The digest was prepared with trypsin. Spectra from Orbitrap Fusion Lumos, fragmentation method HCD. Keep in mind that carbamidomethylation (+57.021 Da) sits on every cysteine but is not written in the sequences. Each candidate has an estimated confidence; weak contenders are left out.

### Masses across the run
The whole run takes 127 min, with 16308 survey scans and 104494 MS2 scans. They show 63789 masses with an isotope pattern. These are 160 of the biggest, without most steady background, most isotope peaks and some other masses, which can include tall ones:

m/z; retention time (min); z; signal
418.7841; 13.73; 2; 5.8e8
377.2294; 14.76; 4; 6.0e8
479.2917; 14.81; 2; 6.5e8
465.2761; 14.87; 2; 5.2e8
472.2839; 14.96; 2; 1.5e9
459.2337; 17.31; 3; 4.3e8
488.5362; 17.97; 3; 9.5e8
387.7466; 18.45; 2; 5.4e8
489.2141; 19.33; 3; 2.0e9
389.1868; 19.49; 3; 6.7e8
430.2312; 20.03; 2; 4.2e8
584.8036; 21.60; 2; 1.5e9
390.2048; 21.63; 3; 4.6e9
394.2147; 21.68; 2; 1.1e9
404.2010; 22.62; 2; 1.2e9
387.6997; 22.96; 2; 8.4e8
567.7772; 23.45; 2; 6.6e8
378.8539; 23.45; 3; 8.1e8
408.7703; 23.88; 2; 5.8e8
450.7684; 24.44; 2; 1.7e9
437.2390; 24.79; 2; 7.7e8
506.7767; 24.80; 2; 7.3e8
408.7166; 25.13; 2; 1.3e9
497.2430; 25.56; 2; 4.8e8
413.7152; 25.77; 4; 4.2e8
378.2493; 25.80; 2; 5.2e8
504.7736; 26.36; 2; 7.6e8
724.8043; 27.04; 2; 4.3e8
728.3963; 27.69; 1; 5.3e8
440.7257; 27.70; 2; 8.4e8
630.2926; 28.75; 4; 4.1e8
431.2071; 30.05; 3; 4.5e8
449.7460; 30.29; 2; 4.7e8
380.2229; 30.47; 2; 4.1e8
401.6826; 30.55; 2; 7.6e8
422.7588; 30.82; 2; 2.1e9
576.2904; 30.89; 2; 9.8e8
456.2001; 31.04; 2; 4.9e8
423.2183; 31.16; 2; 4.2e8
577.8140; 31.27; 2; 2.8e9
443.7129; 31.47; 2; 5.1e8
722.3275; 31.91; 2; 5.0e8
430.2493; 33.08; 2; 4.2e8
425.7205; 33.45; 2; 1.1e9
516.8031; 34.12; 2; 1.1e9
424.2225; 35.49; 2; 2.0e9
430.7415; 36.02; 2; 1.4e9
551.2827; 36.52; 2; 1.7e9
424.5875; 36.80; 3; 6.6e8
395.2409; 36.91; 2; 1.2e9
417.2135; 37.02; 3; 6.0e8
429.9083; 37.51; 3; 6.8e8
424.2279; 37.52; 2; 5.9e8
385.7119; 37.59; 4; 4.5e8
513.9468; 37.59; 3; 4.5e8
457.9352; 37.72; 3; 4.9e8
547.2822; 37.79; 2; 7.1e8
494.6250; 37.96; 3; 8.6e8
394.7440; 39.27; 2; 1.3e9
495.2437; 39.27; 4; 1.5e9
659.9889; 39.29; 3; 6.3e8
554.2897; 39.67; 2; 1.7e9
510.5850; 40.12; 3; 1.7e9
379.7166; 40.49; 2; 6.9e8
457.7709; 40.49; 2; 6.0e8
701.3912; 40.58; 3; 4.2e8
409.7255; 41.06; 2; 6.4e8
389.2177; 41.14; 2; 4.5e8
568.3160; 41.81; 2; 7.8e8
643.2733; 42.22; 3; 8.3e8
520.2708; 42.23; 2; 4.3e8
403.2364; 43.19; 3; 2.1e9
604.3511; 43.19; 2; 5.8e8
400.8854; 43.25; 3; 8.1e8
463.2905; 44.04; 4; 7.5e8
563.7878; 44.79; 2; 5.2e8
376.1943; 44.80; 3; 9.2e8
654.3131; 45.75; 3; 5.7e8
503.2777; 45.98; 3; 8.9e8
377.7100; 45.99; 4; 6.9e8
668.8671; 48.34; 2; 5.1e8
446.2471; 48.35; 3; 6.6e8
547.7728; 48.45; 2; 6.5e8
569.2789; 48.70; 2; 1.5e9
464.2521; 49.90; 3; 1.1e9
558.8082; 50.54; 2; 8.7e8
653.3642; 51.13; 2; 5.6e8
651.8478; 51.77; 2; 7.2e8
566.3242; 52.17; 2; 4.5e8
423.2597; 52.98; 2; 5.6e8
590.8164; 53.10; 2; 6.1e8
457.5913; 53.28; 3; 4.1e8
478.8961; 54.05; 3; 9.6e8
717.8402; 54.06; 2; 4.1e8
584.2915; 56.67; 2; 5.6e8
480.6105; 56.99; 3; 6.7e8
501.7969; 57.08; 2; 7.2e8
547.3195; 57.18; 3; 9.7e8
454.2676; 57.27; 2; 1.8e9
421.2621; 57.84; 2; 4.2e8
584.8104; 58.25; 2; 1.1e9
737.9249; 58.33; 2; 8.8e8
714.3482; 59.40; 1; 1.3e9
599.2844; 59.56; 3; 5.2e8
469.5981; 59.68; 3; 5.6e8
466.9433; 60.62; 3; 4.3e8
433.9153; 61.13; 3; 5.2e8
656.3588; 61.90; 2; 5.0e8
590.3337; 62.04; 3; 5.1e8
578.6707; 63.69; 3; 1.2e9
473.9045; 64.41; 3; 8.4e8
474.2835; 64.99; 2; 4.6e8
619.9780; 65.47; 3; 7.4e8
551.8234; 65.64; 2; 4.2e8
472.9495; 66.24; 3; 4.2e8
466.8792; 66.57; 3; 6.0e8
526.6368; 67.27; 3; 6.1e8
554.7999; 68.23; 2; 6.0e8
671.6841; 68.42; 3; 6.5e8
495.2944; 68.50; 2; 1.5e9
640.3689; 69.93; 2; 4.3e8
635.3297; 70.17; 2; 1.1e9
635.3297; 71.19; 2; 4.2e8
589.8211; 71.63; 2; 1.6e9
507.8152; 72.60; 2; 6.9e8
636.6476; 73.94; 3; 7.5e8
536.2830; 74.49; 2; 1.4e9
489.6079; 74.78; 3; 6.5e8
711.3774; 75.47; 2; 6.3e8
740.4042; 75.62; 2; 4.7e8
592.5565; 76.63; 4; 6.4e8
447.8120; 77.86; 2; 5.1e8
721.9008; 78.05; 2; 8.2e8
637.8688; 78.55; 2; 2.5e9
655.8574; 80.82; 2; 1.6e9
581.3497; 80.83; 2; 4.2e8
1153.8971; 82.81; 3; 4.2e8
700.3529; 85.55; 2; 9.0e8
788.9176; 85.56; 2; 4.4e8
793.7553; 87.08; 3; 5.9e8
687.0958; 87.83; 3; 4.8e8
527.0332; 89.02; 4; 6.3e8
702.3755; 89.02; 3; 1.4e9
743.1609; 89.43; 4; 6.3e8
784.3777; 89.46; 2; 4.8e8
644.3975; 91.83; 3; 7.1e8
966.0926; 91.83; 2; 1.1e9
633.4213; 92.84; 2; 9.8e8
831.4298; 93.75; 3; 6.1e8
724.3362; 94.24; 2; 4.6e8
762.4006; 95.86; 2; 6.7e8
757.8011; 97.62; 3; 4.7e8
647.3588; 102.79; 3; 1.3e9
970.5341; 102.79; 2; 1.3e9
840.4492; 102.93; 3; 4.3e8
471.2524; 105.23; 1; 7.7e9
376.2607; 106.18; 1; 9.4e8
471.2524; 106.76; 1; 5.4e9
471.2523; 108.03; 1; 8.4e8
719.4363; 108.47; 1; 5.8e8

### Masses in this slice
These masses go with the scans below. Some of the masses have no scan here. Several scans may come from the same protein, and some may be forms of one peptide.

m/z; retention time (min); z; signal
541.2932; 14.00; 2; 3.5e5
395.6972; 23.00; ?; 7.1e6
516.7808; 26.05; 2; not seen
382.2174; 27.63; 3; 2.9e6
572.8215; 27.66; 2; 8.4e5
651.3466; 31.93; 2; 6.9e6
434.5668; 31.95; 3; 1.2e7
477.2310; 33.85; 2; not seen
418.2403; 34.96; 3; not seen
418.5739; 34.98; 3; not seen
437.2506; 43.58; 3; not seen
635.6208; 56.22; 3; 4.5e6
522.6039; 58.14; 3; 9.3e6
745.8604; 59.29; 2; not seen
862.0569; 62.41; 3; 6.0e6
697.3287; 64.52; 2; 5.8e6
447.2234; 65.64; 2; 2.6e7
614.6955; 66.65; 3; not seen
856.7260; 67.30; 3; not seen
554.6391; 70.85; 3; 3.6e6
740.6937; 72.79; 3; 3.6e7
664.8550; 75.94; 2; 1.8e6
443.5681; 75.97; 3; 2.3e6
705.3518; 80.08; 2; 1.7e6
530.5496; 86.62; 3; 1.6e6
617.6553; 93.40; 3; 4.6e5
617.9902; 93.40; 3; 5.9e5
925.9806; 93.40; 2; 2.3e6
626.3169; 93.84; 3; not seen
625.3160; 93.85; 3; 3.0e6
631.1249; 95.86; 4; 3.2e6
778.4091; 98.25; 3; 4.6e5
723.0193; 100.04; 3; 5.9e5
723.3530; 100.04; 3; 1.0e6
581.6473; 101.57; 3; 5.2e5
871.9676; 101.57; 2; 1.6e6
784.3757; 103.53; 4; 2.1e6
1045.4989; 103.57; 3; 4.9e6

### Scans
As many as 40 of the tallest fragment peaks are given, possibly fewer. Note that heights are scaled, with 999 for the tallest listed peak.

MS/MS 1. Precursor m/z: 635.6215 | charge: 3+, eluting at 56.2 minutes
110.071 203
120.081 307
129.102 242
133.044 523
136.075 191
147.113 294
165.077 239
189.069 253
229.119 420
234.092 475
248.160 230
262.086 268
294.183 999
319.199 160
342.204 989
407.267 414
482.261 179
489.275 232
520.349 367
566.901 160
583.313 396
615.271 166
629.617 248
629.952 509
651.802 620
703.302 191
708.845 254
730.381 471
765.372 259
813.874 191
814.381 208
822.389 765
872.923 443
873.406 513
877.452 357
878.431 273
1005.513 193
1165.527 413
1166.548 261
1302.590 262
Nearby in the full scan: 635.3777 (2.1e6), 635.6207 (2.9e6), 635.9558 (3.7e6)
Candidate: CTNNIHCQFFTYATK [0.99]
Peaks accounted for: immonium H 110.071, immonium F 120.081, y_1-18 129.102, a_1 133.044, immonium Y 136.075, y_1 147.113, a_2 234.092, y_2 248.160, b_2 262.086, y_3 319.199, y_4 482.261, y_5 583.313, precursor-18(3+) 629.617, precursor-17(3+) 629.952, y_10(2+) 651.802, b_11-18(2+) 703.302, y_6 730.381, y_12(2+) 765.372, y_13-17(2+) 813.874, y_13-17(2+) 13C 814.381, y_13(2+) 822.389, y_14(2+) 872.923, y_7 877.452, y_8 1005.513, y_9 1165.527, y_10 1302.590

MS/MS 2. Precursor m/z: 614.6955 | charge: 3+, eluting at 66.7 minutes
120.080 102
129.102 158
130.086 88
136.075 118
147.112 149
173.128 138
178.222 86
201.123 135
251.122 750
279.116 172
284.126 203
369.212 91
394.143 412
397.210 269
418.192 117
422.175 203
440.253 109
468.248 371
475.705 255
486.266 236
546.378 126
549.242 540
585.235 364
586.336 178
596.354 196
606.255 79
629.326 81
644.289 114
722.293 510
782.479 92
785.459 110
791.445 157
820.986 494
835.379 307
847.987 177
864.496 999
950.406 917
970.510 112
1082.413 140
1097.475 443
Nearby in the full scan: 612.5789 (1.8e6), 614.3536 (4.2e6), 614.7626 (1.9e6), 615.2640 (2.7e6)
Candidate: ISASEFDRPLRPIVIK via the M+1 peak [0.90]
Peaks accounted for: immonium F 120.080, y_1-18 129.102, y_1-17 130.086, y_1 147.112, a_2 173.128, b_2 201.123, y_9(2+) 546.378, y_13(2+) 785.459, b_14(2+) 791.445, y_14(2+) 820.986, b_15(2+) 847.987, y_15(2+) 864.496

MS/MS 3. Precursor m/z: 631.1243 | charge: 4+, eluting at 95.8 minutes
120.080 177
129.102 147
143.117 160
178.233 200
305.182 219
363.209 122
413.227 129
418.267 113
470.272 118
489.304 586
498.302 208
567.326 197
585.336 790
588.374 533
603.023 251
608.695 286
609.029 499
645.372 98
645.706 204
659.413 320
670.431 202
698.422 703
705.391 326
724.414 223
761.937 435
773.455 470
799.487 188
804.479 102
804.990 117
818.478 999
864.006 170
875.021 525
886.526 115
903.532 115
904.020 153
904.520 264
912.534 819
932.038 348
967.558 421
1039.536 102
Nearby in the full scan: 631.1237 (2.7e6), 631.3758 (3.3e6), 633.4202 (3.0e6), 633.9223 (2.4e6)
Candidate: RLLDSLPEDTRLILLNAVALSAK [0.99]
Peaks accounted for: y_1-18 129.102, y_3 305.182, y_4 418.267, y_5 489.304, b_4 498.302, b_5-18 567.326, b_5 585.336, y_6 588.374, y_17(3+) 608.695, y_17(3+) 13C 609.029, b_17(3+) 645.372, b_17(3+) 13C 645.706, y_7 659.413, b_6 698.422, b_12(2+) 705.391, b_13(2+) 761.937, y_8 773.455, y_15(2+) 799.487, b_14(2+) 818.478, y_16(2+) 864.006, b_15(2+) 875.021, y_9 886.526, y_17-18(2+) 903.532, y_17-17(2+) 904.020, y_17-17(2+) 13C 904.520, y_17(2+) 912.534, b_16(2+) 932.038, b_17(2+) 967.558, b_9 1039.536

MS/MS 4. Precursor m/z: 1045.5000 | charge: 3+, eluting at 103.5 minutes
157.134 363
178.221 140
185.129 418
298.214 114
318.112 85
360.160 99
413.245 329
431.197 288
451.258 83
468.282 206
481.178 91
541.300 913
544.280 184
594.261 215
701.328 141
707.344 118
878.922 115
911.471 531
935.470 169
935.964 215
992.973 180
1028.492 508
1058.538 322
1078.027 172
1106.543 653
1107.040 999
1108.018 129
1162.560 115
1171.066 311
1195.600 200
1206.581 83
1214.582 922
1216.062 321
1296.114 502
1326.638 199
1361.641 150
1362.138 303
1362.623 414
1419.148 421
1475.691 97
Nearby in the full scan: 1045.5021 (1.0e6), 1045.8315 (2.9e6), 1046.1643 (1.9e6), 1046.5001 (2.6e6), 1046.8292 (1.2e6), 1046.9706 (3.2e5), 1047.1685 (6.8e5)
Candidate: ALIDMYSEGVADLGEMIMHFPLCPPAEK [0.99]
Peaks accounted for: a_2 157.134, b_2 185.129, b_3 298.214, internal-GEM 318.112, internal-IDM 360.160, b_4 413.245, internal-LGEM 431.197, y_5 541.300, b_5 544.280, y_6 701.328, b_6 707.344, y_15(2+) 878.922, y_8 911.471, y_16(2+) 935.470, y_16(2+) 13C 935.964, y_17(2+) 992.973, y_18(2+) 1028.492, y_9 1058.538, y_19(2+) 1078.027, y_20(2+) 1106.543, y_20(2+) 13C 1107.040, y_21-17(2+) 1162.560, y_21(2+) 1171.066, y_10 1195.600, y_22(2+) 1214.582, y_23(2+) 1296.114, y_11 1326.638, y_24(2+) 1361.641, y_24(2+) 13C 1362.138, y_25(2+) 1419.148, y_26(2+) 1475.691

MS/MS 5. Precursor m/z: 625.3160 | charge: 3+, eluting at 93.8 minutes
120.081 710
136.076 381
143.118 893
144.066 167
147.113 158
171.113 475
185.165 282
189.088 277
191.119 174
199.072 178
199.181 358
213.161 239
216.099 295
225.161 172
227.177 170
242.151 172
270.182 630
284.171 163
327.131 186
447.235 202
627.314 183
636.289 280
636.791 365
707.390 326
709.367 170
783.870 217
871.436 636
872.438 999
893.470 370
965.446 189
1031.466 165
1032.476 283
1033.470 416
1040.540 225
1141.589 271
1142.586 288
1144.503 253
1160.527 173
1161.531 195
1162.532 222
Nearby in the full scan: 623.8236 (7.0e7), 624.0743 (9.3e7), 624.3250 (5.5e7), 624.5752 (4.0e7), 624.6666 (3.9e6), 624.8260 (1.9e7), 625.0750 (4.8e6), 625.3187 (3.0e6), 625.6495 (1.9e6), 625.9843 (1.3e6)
Candidate: DTQLFQTFWFLYHK [0.99]
Peaks accounted for: immonium F 120.081, immonium Y 136.076, y_1 147.113, a_2 189.088, b_2-18 199.072, y_2 284.171, b_3-18 327.131, y_3 447.235, y_5 707.390, y_13-17(2+) 871.436, y_6 893.470, y_7 1040.540, y_8 1141.589, y_8 13C 1142.586

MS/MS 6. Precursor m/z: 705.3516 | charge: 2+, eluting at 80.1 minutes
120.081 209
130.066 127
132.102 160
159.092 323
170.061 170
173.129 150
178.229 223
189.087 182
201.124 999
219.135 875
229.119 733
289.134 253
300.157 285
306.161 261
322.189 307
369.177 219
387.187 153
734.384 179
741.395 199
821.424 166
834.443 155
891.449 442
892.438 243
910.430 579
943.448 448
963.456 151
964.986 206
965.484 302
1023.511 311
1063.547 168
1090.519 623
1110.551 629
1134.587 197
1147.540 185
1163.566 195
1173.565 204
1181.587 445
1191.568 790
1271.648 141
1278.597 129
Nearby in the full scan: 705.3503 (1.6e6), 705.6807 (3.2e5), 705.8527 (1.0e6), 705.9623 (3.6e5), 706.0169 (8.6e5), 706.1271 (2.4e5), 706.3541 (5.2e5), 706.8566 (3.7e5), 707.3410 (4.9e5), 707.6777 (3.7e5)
Candidate: DLASLGRDDFTSL [0.99]
Peaks accounted for: immonium F 120.081, y_1 132.102, internal-TS 189.087, a_2 201.124, y_2 219.135, b_2 229.119, b_3 300.157, b_4-18 369.177, b_4 387.187, y_8 910.430, b_9 943.448, y_9 1023.511, b_10 1090.519, y_10 1110.551, y_11-18 1163.566, b_11-18 1173.565, y_11 1181.587, b_11 1191.568, b_12 1278.597

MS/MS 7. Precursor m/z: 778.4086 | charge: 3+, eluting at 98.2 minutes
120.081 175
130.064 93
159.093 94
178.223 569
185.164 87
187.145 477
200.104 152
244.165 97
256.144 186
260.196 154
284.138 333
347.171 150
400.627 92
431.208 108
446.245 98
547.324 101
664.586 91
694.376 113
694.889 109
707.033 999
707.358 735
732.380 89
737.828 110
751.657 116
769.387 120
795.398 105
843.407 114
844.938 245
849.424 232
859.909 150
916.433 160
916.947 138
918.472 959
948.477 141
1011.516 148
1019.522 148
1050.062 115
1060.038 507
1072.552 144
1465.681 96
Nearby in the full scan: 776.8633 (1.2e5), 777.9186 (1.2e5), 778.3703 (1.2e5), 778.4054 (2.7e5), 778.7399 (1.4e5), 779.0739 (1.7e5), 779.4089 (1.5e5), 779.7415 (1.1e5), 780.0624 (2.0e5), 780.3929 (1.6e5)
Candidate: TIPWFVSDTTLHDFNWIIK [0.99]
Peaks accounted for: immonium F 120.081, immonium W 159.093, y_3(2+) 187.145, y_2 260.196, internal-PWF 431.208, y_11(2+) 694.376, y_17(3+) 707.033, y_13(2+) 795.398, y_14(2+) 844.938, y_15(2+) 918.472, y_16(2+) 1011.516, y_17(2+) 1060.038, y_8 1072.552

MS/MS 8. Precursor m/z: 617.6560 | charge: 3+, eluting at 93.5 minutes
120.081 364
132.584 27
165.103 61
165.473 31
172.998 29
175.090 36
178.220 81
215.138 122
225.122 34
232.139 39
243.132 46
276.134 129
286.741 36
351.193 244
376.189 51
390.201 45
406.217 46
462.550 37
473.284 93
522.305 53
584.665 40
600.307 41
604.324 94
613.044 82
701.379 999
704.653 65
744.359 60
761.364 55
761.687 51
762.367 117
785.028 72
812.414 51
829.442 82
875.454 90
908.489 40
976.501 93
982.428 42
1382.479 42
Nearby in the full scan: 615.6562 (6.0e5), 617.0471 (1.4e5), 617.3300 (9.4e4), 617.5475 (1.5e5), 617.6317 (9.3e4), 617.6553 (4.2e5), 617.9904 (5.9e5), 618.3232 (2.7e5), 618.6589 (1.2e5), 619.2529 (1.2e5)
Candidate: ELFLDSGIFQPMLQGR [0.99]
Peaks accounted for: immonium F 120.081, a_2 215.138, b_2-18 225.122, y_2 232.139, b_2 243.132, internal-FQ 276.134, y_6(2+) 351.193, internal-FLD 376.189, b_3 390.201, y_4 473.284, b_5-18 600.307, y_5 604.324, y_6 701.379, b_7-18 744.359, b_7 762.367, y_7-17 812.414, y_7 829.442, b_8 875.454, y_8 976.501

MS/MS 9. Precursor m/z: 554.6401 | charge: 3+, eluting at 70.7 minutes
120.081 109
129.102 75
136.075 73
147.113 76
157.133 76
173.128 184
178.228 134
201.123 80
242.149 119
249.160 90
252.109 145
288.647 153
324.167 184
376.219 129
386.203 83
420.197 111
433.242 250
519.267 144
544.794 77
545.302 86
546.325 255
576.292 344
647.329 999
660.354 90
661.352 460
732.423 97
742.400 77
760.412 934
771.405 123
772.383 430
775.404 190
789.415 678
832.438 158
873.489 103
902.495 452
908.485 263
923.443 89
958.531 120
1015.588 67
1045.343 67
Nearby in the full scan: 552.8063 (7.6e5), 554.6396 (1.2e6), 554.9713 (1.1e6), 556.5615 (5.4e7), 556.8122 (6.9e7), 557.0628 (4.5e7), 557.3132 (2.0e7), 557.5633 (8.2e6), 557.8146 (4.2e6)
Candidate: HNPAVGALLQDLGTQK [0.99]
Peaks accounted for: y_1-18 129.102, y_1 147.113, internal-LQ 242.149, b_2 252.109, b_6(2+) 288.647, b_7(2+) 324.167, y_3 376.219, y_7-18(2+) 386.203, b_4 420.197, y_4 433.242, b_5 519.267, y_5 546.325, b_6 576.292, b_7 647.329, y_6 661.352, b_8-18 742.400, b_8 760.412, y_7-18 771.405, y_7-17 772.383, y_7 789.415, b_9 873.489, y_8 902.495, y_9 1015.588

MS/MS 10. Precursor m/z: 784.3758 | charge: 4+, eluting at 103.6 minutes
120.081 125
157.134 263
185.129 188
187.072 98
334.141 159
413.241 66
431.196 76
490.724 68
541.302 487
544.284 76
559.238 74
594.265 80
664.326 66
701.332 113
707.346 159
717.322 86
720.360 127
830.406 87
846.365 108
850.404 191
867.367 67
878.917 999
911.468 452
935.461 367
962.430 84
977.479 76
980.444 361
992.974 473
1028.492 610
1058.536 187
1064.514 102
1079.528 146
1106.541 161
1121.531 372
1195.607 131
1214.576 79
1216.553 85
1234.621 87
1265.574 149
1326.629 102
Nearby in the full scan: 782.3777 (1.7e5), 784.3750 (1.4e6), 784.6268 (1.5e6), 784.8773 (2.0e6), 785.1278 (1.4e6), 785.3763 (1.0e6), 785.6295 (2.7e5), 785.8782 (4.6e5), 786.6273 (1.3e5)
The same neutral mass as scan 4, in a different charge state and at about the same time. Shared peaks include scan 4's y_10, y_11, y_15(2+), y_16(2+), y_17(2+), y_18(2+), y_20(2+) and y_22(2+).
Candidate: ALIDMYSEGVADLGEMIMHFPLCPPAEK [0.99]
Peaks accounted for: immonium F 120.081, a_2 157.134, b_2 185.129, internal-EG 187.072, b_4 413.241, internal-LGEM 431.196, y_5 541.302, b_5 544.284, y_6 701.332, b_6 707.346, y_12(2+) 720.360, y_14(2+) 850.404, y_15(2+) 878.917, y_8 911.468, y_16(2+) 935.461, b_9-18 962.430, b_9 980.444, y_17(2+) 992.974, y_18(2+) 1028.492, y_9 1058.536, y_20(2+) 1106.541, y_10 1195.607, y_22(2+) 1214.576, b_12 1265.574, y_11 1326.629

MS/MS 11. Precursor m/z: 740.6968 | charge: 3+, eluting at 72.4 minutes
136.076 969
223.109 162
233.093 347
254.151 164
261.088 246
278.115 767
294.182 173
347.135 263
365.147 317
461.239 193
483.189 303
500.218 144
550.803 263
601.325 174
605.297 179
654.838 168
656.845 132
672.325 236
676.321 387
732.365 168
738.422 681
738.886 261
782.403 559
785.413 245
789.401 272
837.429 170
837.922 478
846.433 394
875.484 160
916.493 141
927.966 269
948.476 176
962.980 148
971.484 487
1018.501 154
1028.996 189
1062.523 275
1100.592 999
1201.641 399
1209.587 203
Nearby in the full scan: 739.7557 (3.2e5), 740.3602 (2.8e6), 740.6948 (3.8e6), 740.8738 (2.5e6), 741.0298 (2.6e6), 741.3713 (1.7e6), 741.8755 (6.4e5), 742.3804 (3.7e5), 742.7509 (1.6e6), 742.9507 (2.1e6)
Candidate: YNSYQSFQTPQHPSFLFK via the M+1 peak [0.90]
Peaks accounted for: immonium Y 136.076, b_2-17 261.088, b_2 278.115, y_2 294.182, b_3-18 347.135, b_3 365.147, y_9(2+) 550.803, y_10(2+) 601.325, y_11-17(2+) 656.845, y_6 738.422, y_12(2+) 738.886, y_13(2+) 782.403, y_14-18(2+) 837.429, y_14-17(2+) 837.922, y_14(2+) 846.433, y_7 875.484, y_15(2+) 927.966, y_16(2+) 971.484, y_9 1100.592, y_10 1201.641
Likely co-fragmented peptide: ATVFNYLSHCIR (2+, m/z 740.87): y_5 672.325, y_6 785.413, y_7 948.476, y_8 1062.523, y_9 1209.587

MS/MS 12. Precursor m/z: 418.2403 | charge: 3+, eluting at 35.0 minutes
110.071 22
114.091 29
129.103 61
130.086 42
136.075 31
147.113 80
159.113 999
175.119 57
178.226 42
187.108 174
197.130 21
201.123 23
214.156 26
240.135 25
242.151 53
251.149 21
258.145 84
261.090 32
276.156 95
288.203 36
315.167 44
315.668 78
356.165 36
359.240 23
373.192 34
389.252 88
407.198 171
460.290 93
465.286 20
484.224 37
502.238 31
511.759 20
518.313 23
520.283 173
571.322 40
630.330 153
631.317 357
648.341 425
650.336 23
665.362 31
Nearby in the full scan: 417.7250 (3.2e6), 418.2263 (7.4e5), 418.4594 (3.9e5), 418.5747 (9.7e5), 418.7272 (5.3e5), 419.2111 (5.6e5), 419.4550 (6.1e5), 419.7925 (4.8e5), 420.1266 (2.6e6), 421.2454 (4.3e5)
Candidate: LIHTAEQATLR [0.90]
Peaks accounted for: immonium H 110.071, y_1 175.119, y_2 288.203, y_3 389.252, y_4 460.290, b_4 465.286, b_5-18 518.313, y_5-17 571.322, b_6 665.362

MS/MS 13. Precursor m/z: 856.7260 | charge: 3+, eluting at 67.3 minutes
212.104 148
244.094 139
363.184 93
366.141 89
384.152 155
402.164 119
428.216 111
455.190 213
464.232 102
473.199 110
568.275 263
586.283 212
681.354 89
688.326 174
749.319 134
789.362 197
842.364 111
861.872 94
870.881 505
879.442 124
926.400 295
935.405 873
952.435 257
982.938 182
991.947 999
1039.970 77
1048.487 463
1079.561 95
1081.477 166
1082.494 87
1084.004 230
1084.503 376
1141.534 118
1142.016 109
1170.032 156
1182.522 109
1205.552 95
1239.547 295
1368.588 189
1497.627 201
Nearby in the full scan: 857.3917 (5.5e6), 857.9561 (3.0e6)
Candidate: GTAGDALIEGSVEEGTEYTSHTGMR [0.99]
Peaks accounted for: b_3-18 212.104, internal-AGD 244.094, y_3 363.184, b_5-18 384.152, b_5 402.164, b_6-18 455.190, y_4 464.232, b_6 473.199, b_7-18 568.275, b_7 586.283, b_8-18 681.354, y_6 688.326, y_13(2+) 749.319, y_7 789.362, y_15(2+) 842.364, y_16-18(2+) 861.872, y_16(2+) 870.881, y_17-18(2+) 926.400, y_17(2+) 935.405, y_8 952.435, y_18-18(2+) 982.938, y_18(2+) 991.947, y_19-17(2+) 1039.970, y_19(2+) 1048.487, y_9 1081.477, y_20(2+) 1084.004, y_20(2+) 13C 1084.503, y_21(2+) 1141.534, y_22(2+) 1170.032, y_10 1182.522, y_23(2+) 1205.552, y_11 1239.547, y_12 1368.588, y_13 1497.627

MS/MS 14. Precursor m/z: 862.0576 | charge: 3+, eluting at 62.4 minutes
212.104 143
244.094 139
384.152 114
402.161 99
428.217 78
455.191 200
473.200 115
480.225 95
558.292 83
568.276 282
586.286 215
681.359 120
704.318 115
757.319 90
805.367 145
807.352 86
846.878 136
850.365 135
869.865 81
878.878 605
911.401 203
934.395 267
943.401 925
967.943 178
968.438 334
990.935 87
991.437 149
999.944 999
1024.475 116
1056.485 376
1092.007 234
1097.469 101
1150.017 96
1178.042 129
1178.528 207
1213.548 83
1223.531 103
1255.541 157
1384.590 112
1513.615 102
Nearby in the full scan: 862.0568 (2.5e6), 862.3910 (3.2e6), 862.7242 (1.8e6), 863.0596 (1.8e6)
Against scan 13, this peptide measures about 15.99 Da heavier. Shared peaks include that scan's b_5, b_6 and b_7. Shifted by that mass: that scan's y_4 to 480.225, y_6 to 704.318, y_7 to 805.367, y_8 to 968.438, y_9 to 1097.469.
Candidate: GTAGDALIEGSVEEGTEYTSHTGM(ox)R [0.99]
Peaks accounted for: b_3-18 212.104, internal-AGD 244.094, b_5-18 384.152, b_5 402.161, b_6-18 455.191, b_6 473.200, y_4 480.225, a_7 558.292, b_7-18 568.276, b_7 586.286, b_8-18 681.359, y_6 704.318, y_13(2+) 757.319, y_7 805.367, y_16-64(2+) 846.878, y_15(2+) 850.365, y_16-18(2+) 869.865, y_16(2+) 878.878, y_17-64(2+) 911.401, y_17-18(2+) 934.395, y_17(2+) 943.401, y_18-64(2+) 967.943, y_8 968.438, y_18-18(2+) 990.935, y_18-17(2+) 991.437, y_18(2+) 999.944, y_19(2+) 1056.485, y_20(2+) 1092.007, y_9 1097.469, y_22(2+) 1178.042, y_23(2+) 1213.548, y_11 1255.541, y_12 1384.590, y_13 1513.615

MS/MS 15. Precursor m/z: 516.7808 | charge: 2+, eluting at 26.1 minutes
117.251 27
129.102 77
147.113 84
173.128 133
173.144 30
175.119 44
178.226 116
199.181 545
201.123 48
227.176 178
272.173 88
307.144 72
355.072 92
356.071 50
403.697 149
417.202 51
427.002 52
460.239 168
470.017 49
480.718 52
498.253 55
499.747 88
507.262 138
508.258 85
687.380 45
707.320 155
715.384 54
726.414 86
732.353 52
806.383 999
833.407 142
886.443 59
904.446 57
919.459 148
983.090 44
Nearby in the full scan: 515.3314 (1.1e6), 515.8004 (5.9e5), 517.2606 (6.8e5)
Candidate: LIVDRECK [0.98]
Peaks accounted for: y_1-18 129.102, y_1 147.113, a_2 199.181, b_2 227.176, y_2 307.144, y_6(2+) 403.697, y_7(2+) 460.239, y_5 707.320, b_6 726.414, y_6 806.383, b_7 886.443, y_7 919.459

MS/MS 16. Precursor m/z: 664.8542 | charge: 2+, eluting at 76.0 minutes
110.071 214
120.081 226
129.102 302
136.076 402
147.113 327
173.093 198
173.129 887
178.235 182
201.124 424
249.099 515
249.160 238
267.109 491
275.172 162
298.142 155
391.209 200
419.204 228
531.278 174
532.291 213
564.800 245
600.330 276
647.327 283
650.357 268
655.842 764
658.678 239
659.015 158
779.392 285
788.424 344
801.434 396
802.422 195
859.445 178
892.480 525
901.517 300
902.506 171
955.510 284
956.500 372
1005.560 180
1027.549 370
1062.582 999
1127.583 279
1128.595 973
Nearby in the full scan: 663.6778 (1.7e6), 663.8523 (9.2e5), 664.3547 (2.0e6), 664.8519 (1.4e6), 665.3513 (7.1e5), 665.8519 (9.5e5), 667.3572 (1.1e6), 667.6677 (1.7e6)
Candidate: EHGLLEDFLQK [0.90]
Peaks accounted for: immonium H 110.071, immonium F 120.081, y_1-18 129.102, y_1 147.113, b_2-18 249.099, b_2 267.109, y_2 275.172, b_4-18 419.204, b_5-18 532.291, y_10(2+) 600.330, y_5 650.357, precursor-18(2+) 655.842, y_6 779.392, y_7 892.480, y_8 1005.560, y_9 1062.582

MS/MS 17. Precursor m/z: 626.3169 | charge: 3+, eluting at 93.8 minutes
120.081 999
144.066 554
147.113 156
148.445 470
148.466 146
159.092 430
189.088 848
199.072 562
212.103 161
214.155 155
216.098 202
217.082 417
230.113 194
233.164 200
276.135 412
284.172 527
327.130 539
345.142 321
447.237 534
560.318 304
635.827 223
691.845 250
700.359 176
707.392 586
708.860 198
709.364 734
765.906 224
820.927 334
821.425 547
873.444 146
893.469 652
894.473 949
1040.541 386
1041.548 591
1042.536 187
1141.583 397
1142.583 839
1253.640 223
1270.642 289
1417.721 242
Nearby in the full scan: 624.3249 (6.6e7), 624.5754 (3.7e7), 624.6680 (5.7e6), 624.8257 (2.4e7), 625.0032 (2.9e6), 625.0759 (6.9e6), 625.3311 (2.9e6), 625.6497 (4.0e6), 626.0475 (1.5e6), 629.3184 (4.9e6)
Candidate: DTQLFQTFWFLYHK via the M+3 peak [0.60] or DTQLFQ(deam)TFWFLYHK via the M+2 peak [0.35]
Fragments explained for the first candidate: immonium F 120.081, y_1 147.113, immonium W 159.092, a_2 189.088, b_2-18 199.072, internal-TQ-18 212.103, b_2 217.082, internal-TQ 230.113, internal-FQ 276.135, y_2 284.172, b_3-18 327.130, b_3 345.142, y_3 447.237, y_4 560.318, y_5 707.392, y_10(2+) 708.860, y_10(2+) 13C 709.364, y_12-17(2+) 820.927, y_12-17(2+) 13C 821.425, y_6 893.469, y_6 13C 894.473, y_7 1040.541, y_7 13C 1041.548, y_8 1141.583, y_8 13C 1142.583

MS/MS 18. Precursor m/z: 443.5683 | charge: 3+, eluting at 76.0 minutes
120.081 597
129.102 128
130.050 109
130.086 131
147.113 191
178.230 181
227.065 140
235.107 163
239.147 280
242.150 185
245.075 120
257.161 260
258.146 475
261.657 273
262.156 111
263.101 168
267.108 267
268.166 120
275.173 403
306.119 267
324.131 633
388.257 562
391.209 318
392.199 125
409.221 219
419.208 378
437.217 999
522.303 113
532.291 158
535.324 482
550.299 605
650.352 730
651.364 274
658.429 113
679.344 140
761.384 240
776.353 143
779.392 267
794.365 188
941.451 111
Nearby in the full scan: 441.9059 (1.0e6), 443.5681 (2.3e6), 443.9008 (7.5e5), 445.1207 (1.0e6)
The same neutral mass as scan 16, in a different charge state and at about the same time. The peaks in common include that scan's b_2, y_1, y_2, y_5 and y_6.
Candidate: EHGLLEDFLQK [0.99]
Peaks accounted for: immonium F 120.081, y_1-18 129.102, y_1-17 130.086, y_1 147.113, internal-ED-18 227.065, internal-DF-28 235.107, internal-LQ 242.150, internal-ED 245.075, y_2-18 257.161, y_2-17 258.146, internal-DF 263.101, b_2 267.108, y_4(2+) 268.166, y_2 275.173, b_3-18 306.119, b_3 324.131, y_3 388.257, a_4 409.221, b_4-18 419.208, b_4 437.217, a_5 522.303, b_5-18 532.291, y_4 535.324, b_5 550.299, y_5 650.352, b_6 679.344, y_6-18 761.384, b_7-18 776.353, y_6 779.392, b_7 794.365, b_8 941.451

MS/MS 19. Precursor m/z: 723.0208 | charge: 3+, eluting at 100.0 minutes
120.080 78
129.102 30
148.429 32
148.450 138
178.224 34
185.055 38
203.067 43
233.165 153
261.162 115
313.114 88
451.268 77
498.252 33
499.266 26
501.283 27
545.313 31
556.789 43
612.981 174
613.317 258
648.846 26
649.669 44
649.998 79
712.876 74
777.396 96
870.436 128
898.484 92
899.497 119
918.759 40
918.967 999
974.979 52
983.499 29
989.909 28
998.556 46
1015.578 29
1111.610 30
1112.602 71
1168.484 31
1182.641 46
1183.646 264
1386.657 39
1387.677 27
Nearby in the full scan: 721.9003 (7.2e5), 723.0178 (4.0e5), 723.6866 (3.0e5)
Candidate: DSQPWEQALGRFWDYLR [0.99]
Peaks accounted for: immonium F 120.080, b_2-18 185.055, b_2 203.067, b_3-18 313.114, y_3 451.268, y_8(2+) 556.789, y_14(3+) 612.981, y_14(3+) 13C 613.317, y_10(2+) 648.846, y_11(2+) 712.876, y_12(2+) 777.396, y_13(2+) 870.436, y_14(2+) 918.967

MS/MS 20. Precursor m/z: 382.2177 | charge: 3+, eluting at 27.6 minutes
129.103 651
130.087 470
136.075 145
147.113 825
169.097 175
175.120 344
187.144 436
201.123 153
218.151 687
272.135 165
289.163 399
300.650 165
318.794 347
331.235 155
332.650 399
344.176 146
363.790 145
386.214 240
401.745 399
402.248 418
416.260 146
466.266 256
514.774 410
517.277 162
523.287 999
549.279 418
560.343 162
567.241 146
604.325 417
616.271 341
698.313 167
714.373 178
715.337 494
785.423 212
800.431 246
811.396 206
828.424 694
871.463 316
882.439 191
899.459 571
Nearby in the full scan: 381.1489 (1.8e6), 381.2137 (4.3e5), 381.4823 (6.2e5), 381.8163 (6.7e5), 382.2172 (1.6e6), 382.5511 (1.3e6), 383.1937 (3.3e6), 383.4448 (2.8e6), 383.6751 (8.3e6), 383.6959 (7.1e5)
Candidate: VNETRDVLAK [0.99]
Peaks accounted for: y_1-18 129.103, y_1-17 130.087, y_1 147.113, y_2-17 201.123, y_2 218.151, y_3 331.235, y_7(2+) 401.745, y_8(2+) 466.266, y_9-17(2+) 514.774, y_9(2+) 523.287, b_6-17 698.313, b_6 715.337

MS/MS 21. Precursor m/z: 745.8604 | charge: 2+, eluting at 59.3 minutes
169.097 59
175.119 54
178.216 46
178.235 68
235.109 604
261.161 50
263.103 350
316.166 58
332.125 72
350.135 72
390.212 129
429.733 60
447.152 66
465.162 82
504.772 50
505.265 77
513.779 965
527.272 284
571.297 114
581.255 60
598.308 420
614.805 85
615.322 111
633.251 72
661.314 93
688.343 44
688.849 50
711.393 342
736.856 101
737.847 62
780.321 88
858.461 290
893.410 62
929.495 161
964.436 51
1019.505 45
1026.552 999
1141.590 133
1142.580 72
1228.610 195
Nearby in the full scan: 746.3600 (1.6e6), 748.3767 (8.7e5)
Candidate: DFSDPAFLAHTNR [0.99]
Peaks accounted for: internal-PA 169.097, y_1 175.119, a_2 235.109, internal-FL 261.161, b_2 263.103, internal-PAF 316.166, b_3-18 332.125, b_3 350.135, y_3 390.212, y_7(2+) 429.733, b_4-18 447.152, b_4 465.162, y_9-18(2+) 504.772, y_9-17(2+) 505.265, y_9(2+) 513.779, y_4 527.272, y_10(2+) 571.297, y_5 598.308, y_11(2+) 614.805, b_6 633.251, y_12(2+) 688.343, y_12(2+) 13C 688.849, y_6 711.393, precursor-18(2+) 736.856, b_7 780.321, y_7 858.461, b_8 893.410, y_8 929.495, b_9 964.436, y_9 1026.552, y_10 1141.590, y_11 1228.610

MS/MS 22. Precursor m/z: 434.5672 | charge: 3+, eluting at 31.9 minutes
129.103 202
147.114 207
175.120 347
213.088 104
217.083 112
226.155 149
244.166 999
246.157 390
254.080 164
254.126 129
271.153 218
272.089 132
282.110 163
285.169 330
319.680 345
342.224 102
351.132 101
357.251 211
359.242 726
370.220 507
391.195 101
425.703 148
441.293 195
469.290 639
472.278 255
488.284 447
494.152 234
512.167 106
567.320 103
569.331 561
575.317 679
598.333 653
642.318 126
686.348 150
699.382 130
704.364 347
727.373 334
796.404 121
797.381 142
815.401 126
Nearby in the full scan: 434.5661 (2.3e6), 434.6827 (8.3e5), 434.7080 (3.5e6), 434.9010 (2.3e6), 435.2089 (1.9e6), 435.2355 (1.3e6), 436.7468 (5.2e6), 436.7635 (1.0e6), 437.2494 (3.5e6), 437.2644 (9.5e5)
Candidate: NRVVEESELAR [0.99]
Peaks accounted for: y_1 175.120, internal-ES 217.083, y_2 246.157, b_2-17 254.126, b_2 271.153, a_3 342.224, y_3 359.242, b_3 370.220, a_4 441.293, b_4 469.290, y_4 488.284, y_5 575.317, b_5 598.333, y_6-18 686.348, a_6 699.382, y_6 704.364, b_6 727.373, b_7-18 796.404, b_7-17 797.381

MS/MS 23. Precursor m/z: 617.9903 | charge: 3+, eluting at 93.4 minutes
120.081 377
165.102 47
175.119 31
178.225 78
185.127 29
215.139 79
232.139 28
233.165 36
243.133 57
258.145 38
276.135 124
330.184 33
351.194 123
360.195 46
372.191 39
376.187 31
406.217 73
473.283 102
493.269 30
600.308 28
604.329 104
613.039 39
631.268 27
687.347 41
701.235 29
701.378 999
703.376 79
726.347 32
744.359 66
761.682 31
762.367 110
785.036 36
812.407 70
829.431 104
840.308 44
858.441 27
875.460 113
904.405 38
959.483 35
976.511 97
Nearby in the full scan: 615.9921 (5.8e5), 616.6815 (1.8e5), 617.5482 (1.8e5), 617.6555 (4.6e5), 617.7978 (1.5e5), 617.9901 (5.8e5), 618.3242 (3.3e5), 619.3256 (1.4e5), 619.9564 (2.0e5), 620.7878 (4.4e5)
Candidate: ELFLDSGIFQPMLQGR via the M+1 peak [0.99]
Peaks accounted for: immonium F 120.081, y_1 175.119, a_2 215.139, y_2 232.139, b_2 243.133, internal-SGI 258.145, internal-FQ 276.135, y_6(2+) 351.194, y_3 360.195, b_3-18 372.191, internal-FLD 376.187, y_4 473.283, b_5-18 600.308, y_5 604.329, b_6-18 687.347, y_6 701.378, b_7-18 744.359, b_7 762.367, y_7-17 812.407, y_7 829.431, b_8 875.460, y_8-17 959.483, y_8 976.511

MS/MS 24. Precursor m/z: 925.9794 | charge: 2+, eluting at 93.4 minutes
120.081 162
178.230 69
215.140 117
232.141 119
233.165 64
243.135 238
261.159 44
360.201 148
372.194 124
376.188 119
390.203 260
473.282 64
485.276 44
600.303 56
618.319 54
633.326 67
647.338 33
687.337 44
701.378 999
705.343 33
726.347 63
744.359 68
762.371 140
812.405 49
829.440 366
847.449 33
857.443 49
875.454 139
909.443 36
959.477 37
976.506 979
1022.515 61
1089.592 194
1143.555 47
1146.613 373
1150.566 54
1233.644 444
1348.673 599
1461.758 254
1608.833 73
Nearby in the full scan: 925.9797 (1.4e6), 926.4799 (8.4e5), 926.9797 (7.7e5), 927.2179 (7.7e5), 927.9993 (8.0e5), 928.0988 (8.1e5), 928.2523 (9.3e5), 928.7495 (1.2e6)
Same neutral mass as scan 8, in a different charge state and at about the same time. Recurring here: that scan's b_3, b_7, b_8, y_2, y_4, y_6, y_7 and y_8.
Candidate: ELFLDSGIFQPMLQGR [0.99]
Peaks accounted for: immonium F 120.081, a_2 215.140, y_2 232.141, internal-LF-28 233.165, b_2 243.135, internal-LF 261.159, y_3 360.201, b_3-18 372.194, internal-FLD 376.188, b_3 390.203, y_4 473.282, b_4-18 485.276, b_5-18 600.303, b_5 618.319, b_6-18 687.337, y_6 701.378, b_6 705.343, b_7-18 744.359, b_7 762.371, y_7-17 812.405, y_7 829.440, b_8-18 857.443, b_8 875.454, y_8-17 959.477, y_8 976.506, b_9 1022.515, y_9 1089.592, y_10 1146.613, y_11 1233.644, y_12 1348.673, y_13 1461.758, y_14 1608.833

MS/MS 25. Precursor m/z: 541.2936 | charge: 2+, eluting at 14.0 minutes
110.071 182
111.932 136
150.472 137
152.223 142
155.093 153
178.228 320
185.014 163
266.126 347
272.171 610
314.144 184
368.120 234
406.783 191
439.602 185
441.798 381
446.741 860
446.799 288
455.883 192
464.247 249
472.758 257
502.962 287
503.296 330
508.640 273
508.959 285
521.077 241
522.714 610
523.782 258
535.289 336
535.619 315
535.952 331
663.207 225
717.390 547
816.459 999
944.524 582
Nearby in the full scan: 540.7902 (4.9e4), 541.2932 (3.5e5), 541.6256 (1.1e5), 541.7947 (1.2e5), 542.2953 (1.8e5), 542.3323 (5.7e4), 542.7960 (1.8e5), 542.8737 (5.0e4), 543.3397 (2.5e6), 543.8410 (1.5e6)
Candidate: HQVSTKEPR [0.98]
Peaks accounted for: immonium H 110.071, b_2 266.126, y_2 272.171, y_8-17(2+) 464.247, y_8(2+) 472.758, y_6 717.390, y_7 816.459, y_8 944.524

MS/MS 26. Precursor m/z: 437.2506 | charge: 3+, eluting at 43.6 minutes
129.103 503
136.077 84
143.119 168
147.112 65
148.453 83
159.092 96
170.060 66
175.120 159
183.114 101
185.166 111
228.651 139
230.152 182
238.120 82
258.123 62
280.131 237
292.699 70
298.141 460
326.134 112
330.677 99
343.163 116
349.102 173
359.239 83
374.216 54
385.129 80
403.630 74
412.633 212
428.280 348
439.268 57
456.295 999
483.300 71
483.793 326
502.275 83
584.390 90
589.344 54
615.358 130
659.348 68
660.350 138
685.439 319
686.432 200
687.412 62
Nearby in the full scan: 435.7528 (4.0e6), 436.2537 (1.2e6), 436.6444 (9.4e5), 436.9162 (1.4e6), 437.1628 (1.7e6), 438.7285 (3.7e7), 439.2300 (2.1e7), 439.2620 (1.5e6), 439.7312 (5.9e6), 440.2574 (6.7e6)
Candidate: QNGIQANKPALR [0.70]
Peaks accounted for: y_1 175.120, y_4(2+) 228.651, y_5(2+) 292.699, y_3 359.239, y_4-17 439.268, y_4 456.295, y_5 584.390

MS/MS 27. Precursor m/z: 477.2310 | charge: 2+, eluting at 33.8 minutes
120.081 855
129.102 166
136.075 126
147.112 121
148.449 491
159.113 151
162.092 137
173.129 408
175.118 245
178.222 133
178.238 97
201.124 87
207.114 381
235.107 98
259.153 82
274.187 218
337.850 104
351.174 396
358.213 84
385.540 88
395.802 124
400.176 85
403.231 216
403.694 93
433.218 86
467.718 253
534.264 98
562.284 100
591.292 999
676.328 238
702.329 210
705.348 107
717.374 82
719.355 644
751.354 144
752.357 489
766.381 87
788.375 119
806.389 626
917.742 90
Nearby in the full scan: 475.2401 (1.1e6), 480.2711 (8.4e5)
Candidate: FSQGMEVR [0.99]
Peaks accounted for: immonium F 120.081, y_1 175.118, a_2 207.114, b_2 235.107, y_2 274.187, y_6-18(2+) 351.174, y_3 403.231, y_7(2+) 403.694, y_4 534.264, y_5 591.292, y_6-17 702.329, y_6 719.355, y_7-18 788.375, y_7 806.389

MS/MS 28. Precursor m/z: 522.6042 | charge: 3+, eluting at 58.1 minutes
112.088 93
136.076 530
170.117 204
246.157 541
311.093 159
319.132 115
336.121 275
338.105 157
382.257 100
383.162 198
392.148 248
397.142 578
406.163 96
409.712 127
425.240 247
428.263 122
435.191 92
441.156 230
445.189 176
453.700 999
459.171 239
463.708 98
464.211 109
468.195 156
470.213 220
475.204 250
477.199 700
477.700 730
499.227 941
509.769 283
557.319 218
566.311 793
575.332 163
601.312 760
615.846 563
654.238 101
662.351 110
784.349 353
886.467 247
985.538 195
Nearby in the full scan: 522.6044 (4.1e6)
Candidate: DGYVLSLN(deam)RVSDAR [0.85]
Peaks accounted for: immonium R-17 112.088, immonium Y 136.076, y_2 246.157, b_3 336.121, y_7(2+) 409.712, b_4 435.191, y_9(2+) 509.769, y_10(2+) 566.311, y_11(2+) 615.846

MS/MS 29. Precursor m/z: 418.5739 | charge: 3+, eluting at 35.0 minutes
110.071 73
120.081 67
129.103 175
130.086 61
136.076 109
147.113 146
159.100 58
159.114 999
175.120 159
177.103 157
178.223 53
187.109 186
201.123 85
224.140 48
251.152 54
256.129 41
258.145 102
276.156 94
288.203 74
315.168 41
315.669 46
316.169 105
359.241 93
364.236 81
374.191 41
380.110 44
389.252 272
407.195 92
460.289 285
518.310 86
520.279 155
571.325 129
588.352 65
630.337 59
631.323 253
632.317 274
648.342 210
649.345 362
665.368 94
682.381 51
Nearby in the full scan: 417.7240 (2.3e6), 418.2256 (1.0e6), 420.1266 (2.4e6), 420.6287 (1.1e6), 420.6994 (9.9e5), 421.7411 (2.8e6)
Candidate: LIHTAEQATLR via the M+1 peak [0.99]
Peaks accounted for: immonium H 110.071, y_1 175.120, b_4-18(2+) 224.140, y_2 288.203, b_3 364.236, y_3 389.252, y_4 460.289, b_5-18 518.310, y_5-17 571.325, y_5 588.352, b_6 665.368

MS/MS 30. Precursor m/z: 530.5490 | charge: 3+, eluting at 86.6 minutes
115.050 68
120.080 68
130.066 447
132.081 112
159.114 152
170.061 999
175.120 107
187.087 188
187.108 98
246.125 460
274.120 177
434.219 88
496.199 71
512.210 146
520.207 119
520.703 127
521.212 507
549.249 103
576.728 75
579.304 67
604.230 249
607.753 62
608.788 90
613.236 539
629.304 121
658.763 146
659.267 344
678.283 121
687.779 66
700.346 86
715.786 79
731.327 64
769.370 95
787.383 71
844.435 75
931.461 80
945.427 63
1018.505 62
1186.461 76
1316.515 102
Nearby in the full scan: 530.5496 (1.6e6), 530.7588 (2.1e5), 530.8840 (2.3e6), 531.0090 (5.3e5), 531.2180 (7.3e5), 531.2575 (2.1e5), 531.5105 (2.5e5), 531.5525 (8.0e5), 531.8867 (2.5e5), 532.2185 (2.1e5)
Candidate: SWFEPLVEDMQR and an iron(III) ion in place of three protons (+52.911 Da), position not fixed by the fragments [0.40]
Peaks accounted for: immonium F 120.080, y_1 175.120, a_2 246.125, b_2 274.120, y_3 434.219, y_8(2+) 520.703, y_4 549.249, y_10(2+) 658.763, y_10 1316.515

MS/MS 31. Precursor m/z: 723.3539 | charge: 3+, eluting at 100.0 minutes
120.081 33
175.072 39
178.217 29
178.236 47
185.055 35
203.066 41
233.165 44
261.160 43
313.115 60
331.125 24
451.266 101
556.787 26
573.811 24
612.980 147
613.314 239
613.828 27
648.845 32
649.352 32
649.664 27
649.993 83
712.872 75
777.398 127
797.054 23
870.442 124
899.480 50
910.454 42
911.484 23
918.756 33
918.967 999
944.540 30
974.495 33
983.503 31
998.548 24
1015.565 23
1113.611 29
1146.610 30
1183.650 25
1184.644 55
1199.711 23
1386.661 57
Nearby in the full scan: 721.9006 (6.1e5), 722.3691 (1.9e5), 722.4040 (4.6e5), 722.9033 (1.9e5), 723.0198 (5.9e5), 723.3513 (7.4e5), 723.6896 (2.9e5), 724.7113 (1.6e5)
Candidate: DSQPWEQALGRFWDYLR via the M+1 peak [0.99]
Peaks accounted for: immonium F 120.081, a_2 175.072, b_2-18 185.055, b_2 203.066, b_3-18 313.115, b_3 331.125, y_3 451.266, y_8(2+) 556.787, y_14(3+) 612.980, y_14(3+) 13C 613.314, y_10(2+) 648.845, y_10(2+) 13C 649.352, y_11(2+) 712.872, y_12(2+) 777.398, y_13(2+) 870.442, y_14-17(2+) 910.454, y_14(2+) 918.967, y_15-17(2+) 974.495

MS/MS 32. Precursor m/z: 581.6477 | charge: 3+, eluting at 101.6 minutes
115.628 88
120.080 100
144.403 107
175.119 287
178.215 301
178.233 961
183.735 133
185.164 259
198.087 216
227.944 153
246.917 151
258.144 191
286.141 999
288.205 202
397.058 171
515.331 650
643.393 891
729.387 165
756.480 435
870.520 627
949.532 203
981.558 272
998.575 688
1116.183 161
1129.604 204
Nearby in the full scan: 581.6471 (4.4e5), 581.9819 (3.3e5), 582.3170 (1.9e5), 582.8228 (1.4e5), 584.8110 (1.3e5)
Candidate: GDILGSAMQNLQNLLR [0.99]
Peaks accounted for: y_1 175.119, a_3 258.144, b_3 286.141, y_2 288.205, y_4 515.331, y_5 643.393, y_13(2+) 729.387, y_6 756.480, y_7 870.520, y_8-17 981.558, y_8 998.575, y_9 1129.604

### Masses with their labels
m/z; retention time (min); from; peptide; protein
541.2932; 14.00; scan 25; HQVSTKEPR; -
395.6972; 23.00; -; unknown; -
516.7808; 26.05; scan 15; LIVDRECK; -
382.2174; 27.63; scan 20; VNETRDVLAK; -
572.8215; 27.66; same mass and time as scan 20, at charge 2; VNETRDVLAK; -
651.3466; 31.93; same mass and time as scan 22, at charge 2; NRVVEESELAR; -
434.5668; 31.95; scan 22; NRVVEESELAR; -
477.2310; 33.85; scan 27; FSQGMEVR; -
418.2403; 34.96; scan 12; LIHTAEQATLR; -
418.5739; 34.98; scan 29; LIHTAEQATLR via the M+1 peak; -
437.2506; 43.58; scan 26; QNGIQANKPALR (uncertain); -
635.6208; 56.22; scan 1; CTNNIHCQFFTYATK; -
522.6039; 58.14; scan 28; DGYVLSLN(deam)RVSDAR; -
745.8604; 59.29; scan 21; DFSDPAFLAHTNR; -
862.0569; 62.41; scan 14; GTAGDALIEGSVEEGTEYTSHTGM(ox)R; -
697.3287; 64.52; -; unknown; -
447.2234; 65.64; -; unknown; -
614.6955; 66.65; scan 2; ISASEFDRPLRPIVIK via the M+1 peak; -
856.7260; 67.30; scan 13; GTAGDALIEGSVEEGTEYTSHTGMR; -
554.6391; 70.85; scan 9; HNPAVGALLQDLGTQK; -
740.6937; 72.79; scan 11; YNSYQSFQTPQHPSFLFK via the M+1 peak; Lgals3bp
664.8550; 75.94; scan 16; EHGLLEDFLQK; -
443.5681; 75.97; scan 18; EHGLLEDFLQK; -
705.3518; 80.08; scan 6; DLASLGRDDFTSL; -
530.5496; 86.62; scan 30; SWFEPLVEDMQR with an iron(III) ion in place of three protons (+52.911 Da); the site is not settled (only a guess); -
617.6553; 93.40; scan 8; ELFLDSGIFQPMLQGR; -
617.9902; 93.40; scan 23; ELFLDSGIFQPMLQGR via the M+1 peak; -
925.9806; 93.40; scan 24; ELFLDSGIFQPMLQGR; -
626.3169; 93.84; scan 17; DTQLFQTFWFLYHK via the M+3 peak (uncertain); -
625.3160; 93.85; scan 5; DTQLFQTFWFLYHK; -
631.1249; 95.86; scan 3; RLLDSLPEDTRLILLNAVALSAK; -
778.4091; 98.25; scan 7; TIPWFVSDTTLHDFNWIIK; -
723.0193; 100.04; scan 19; DSQPWEQALGRFWDYLR; -
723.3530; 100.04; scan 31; DSQPWEQALGRFWDYLR via the M+1 peak; -
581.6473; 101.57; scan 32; GDILGSAMQNLQNLLR; -
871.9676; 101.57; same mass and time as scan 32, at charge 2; GDILGSAMQNLQNLLR; -
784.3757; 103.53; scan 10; ALIDMYSEGVADLGEMIMHFPLCPPAEK; -
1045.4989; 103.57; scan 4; ALIDMYSEGVADLGEMIMHFPLCPPAEK; -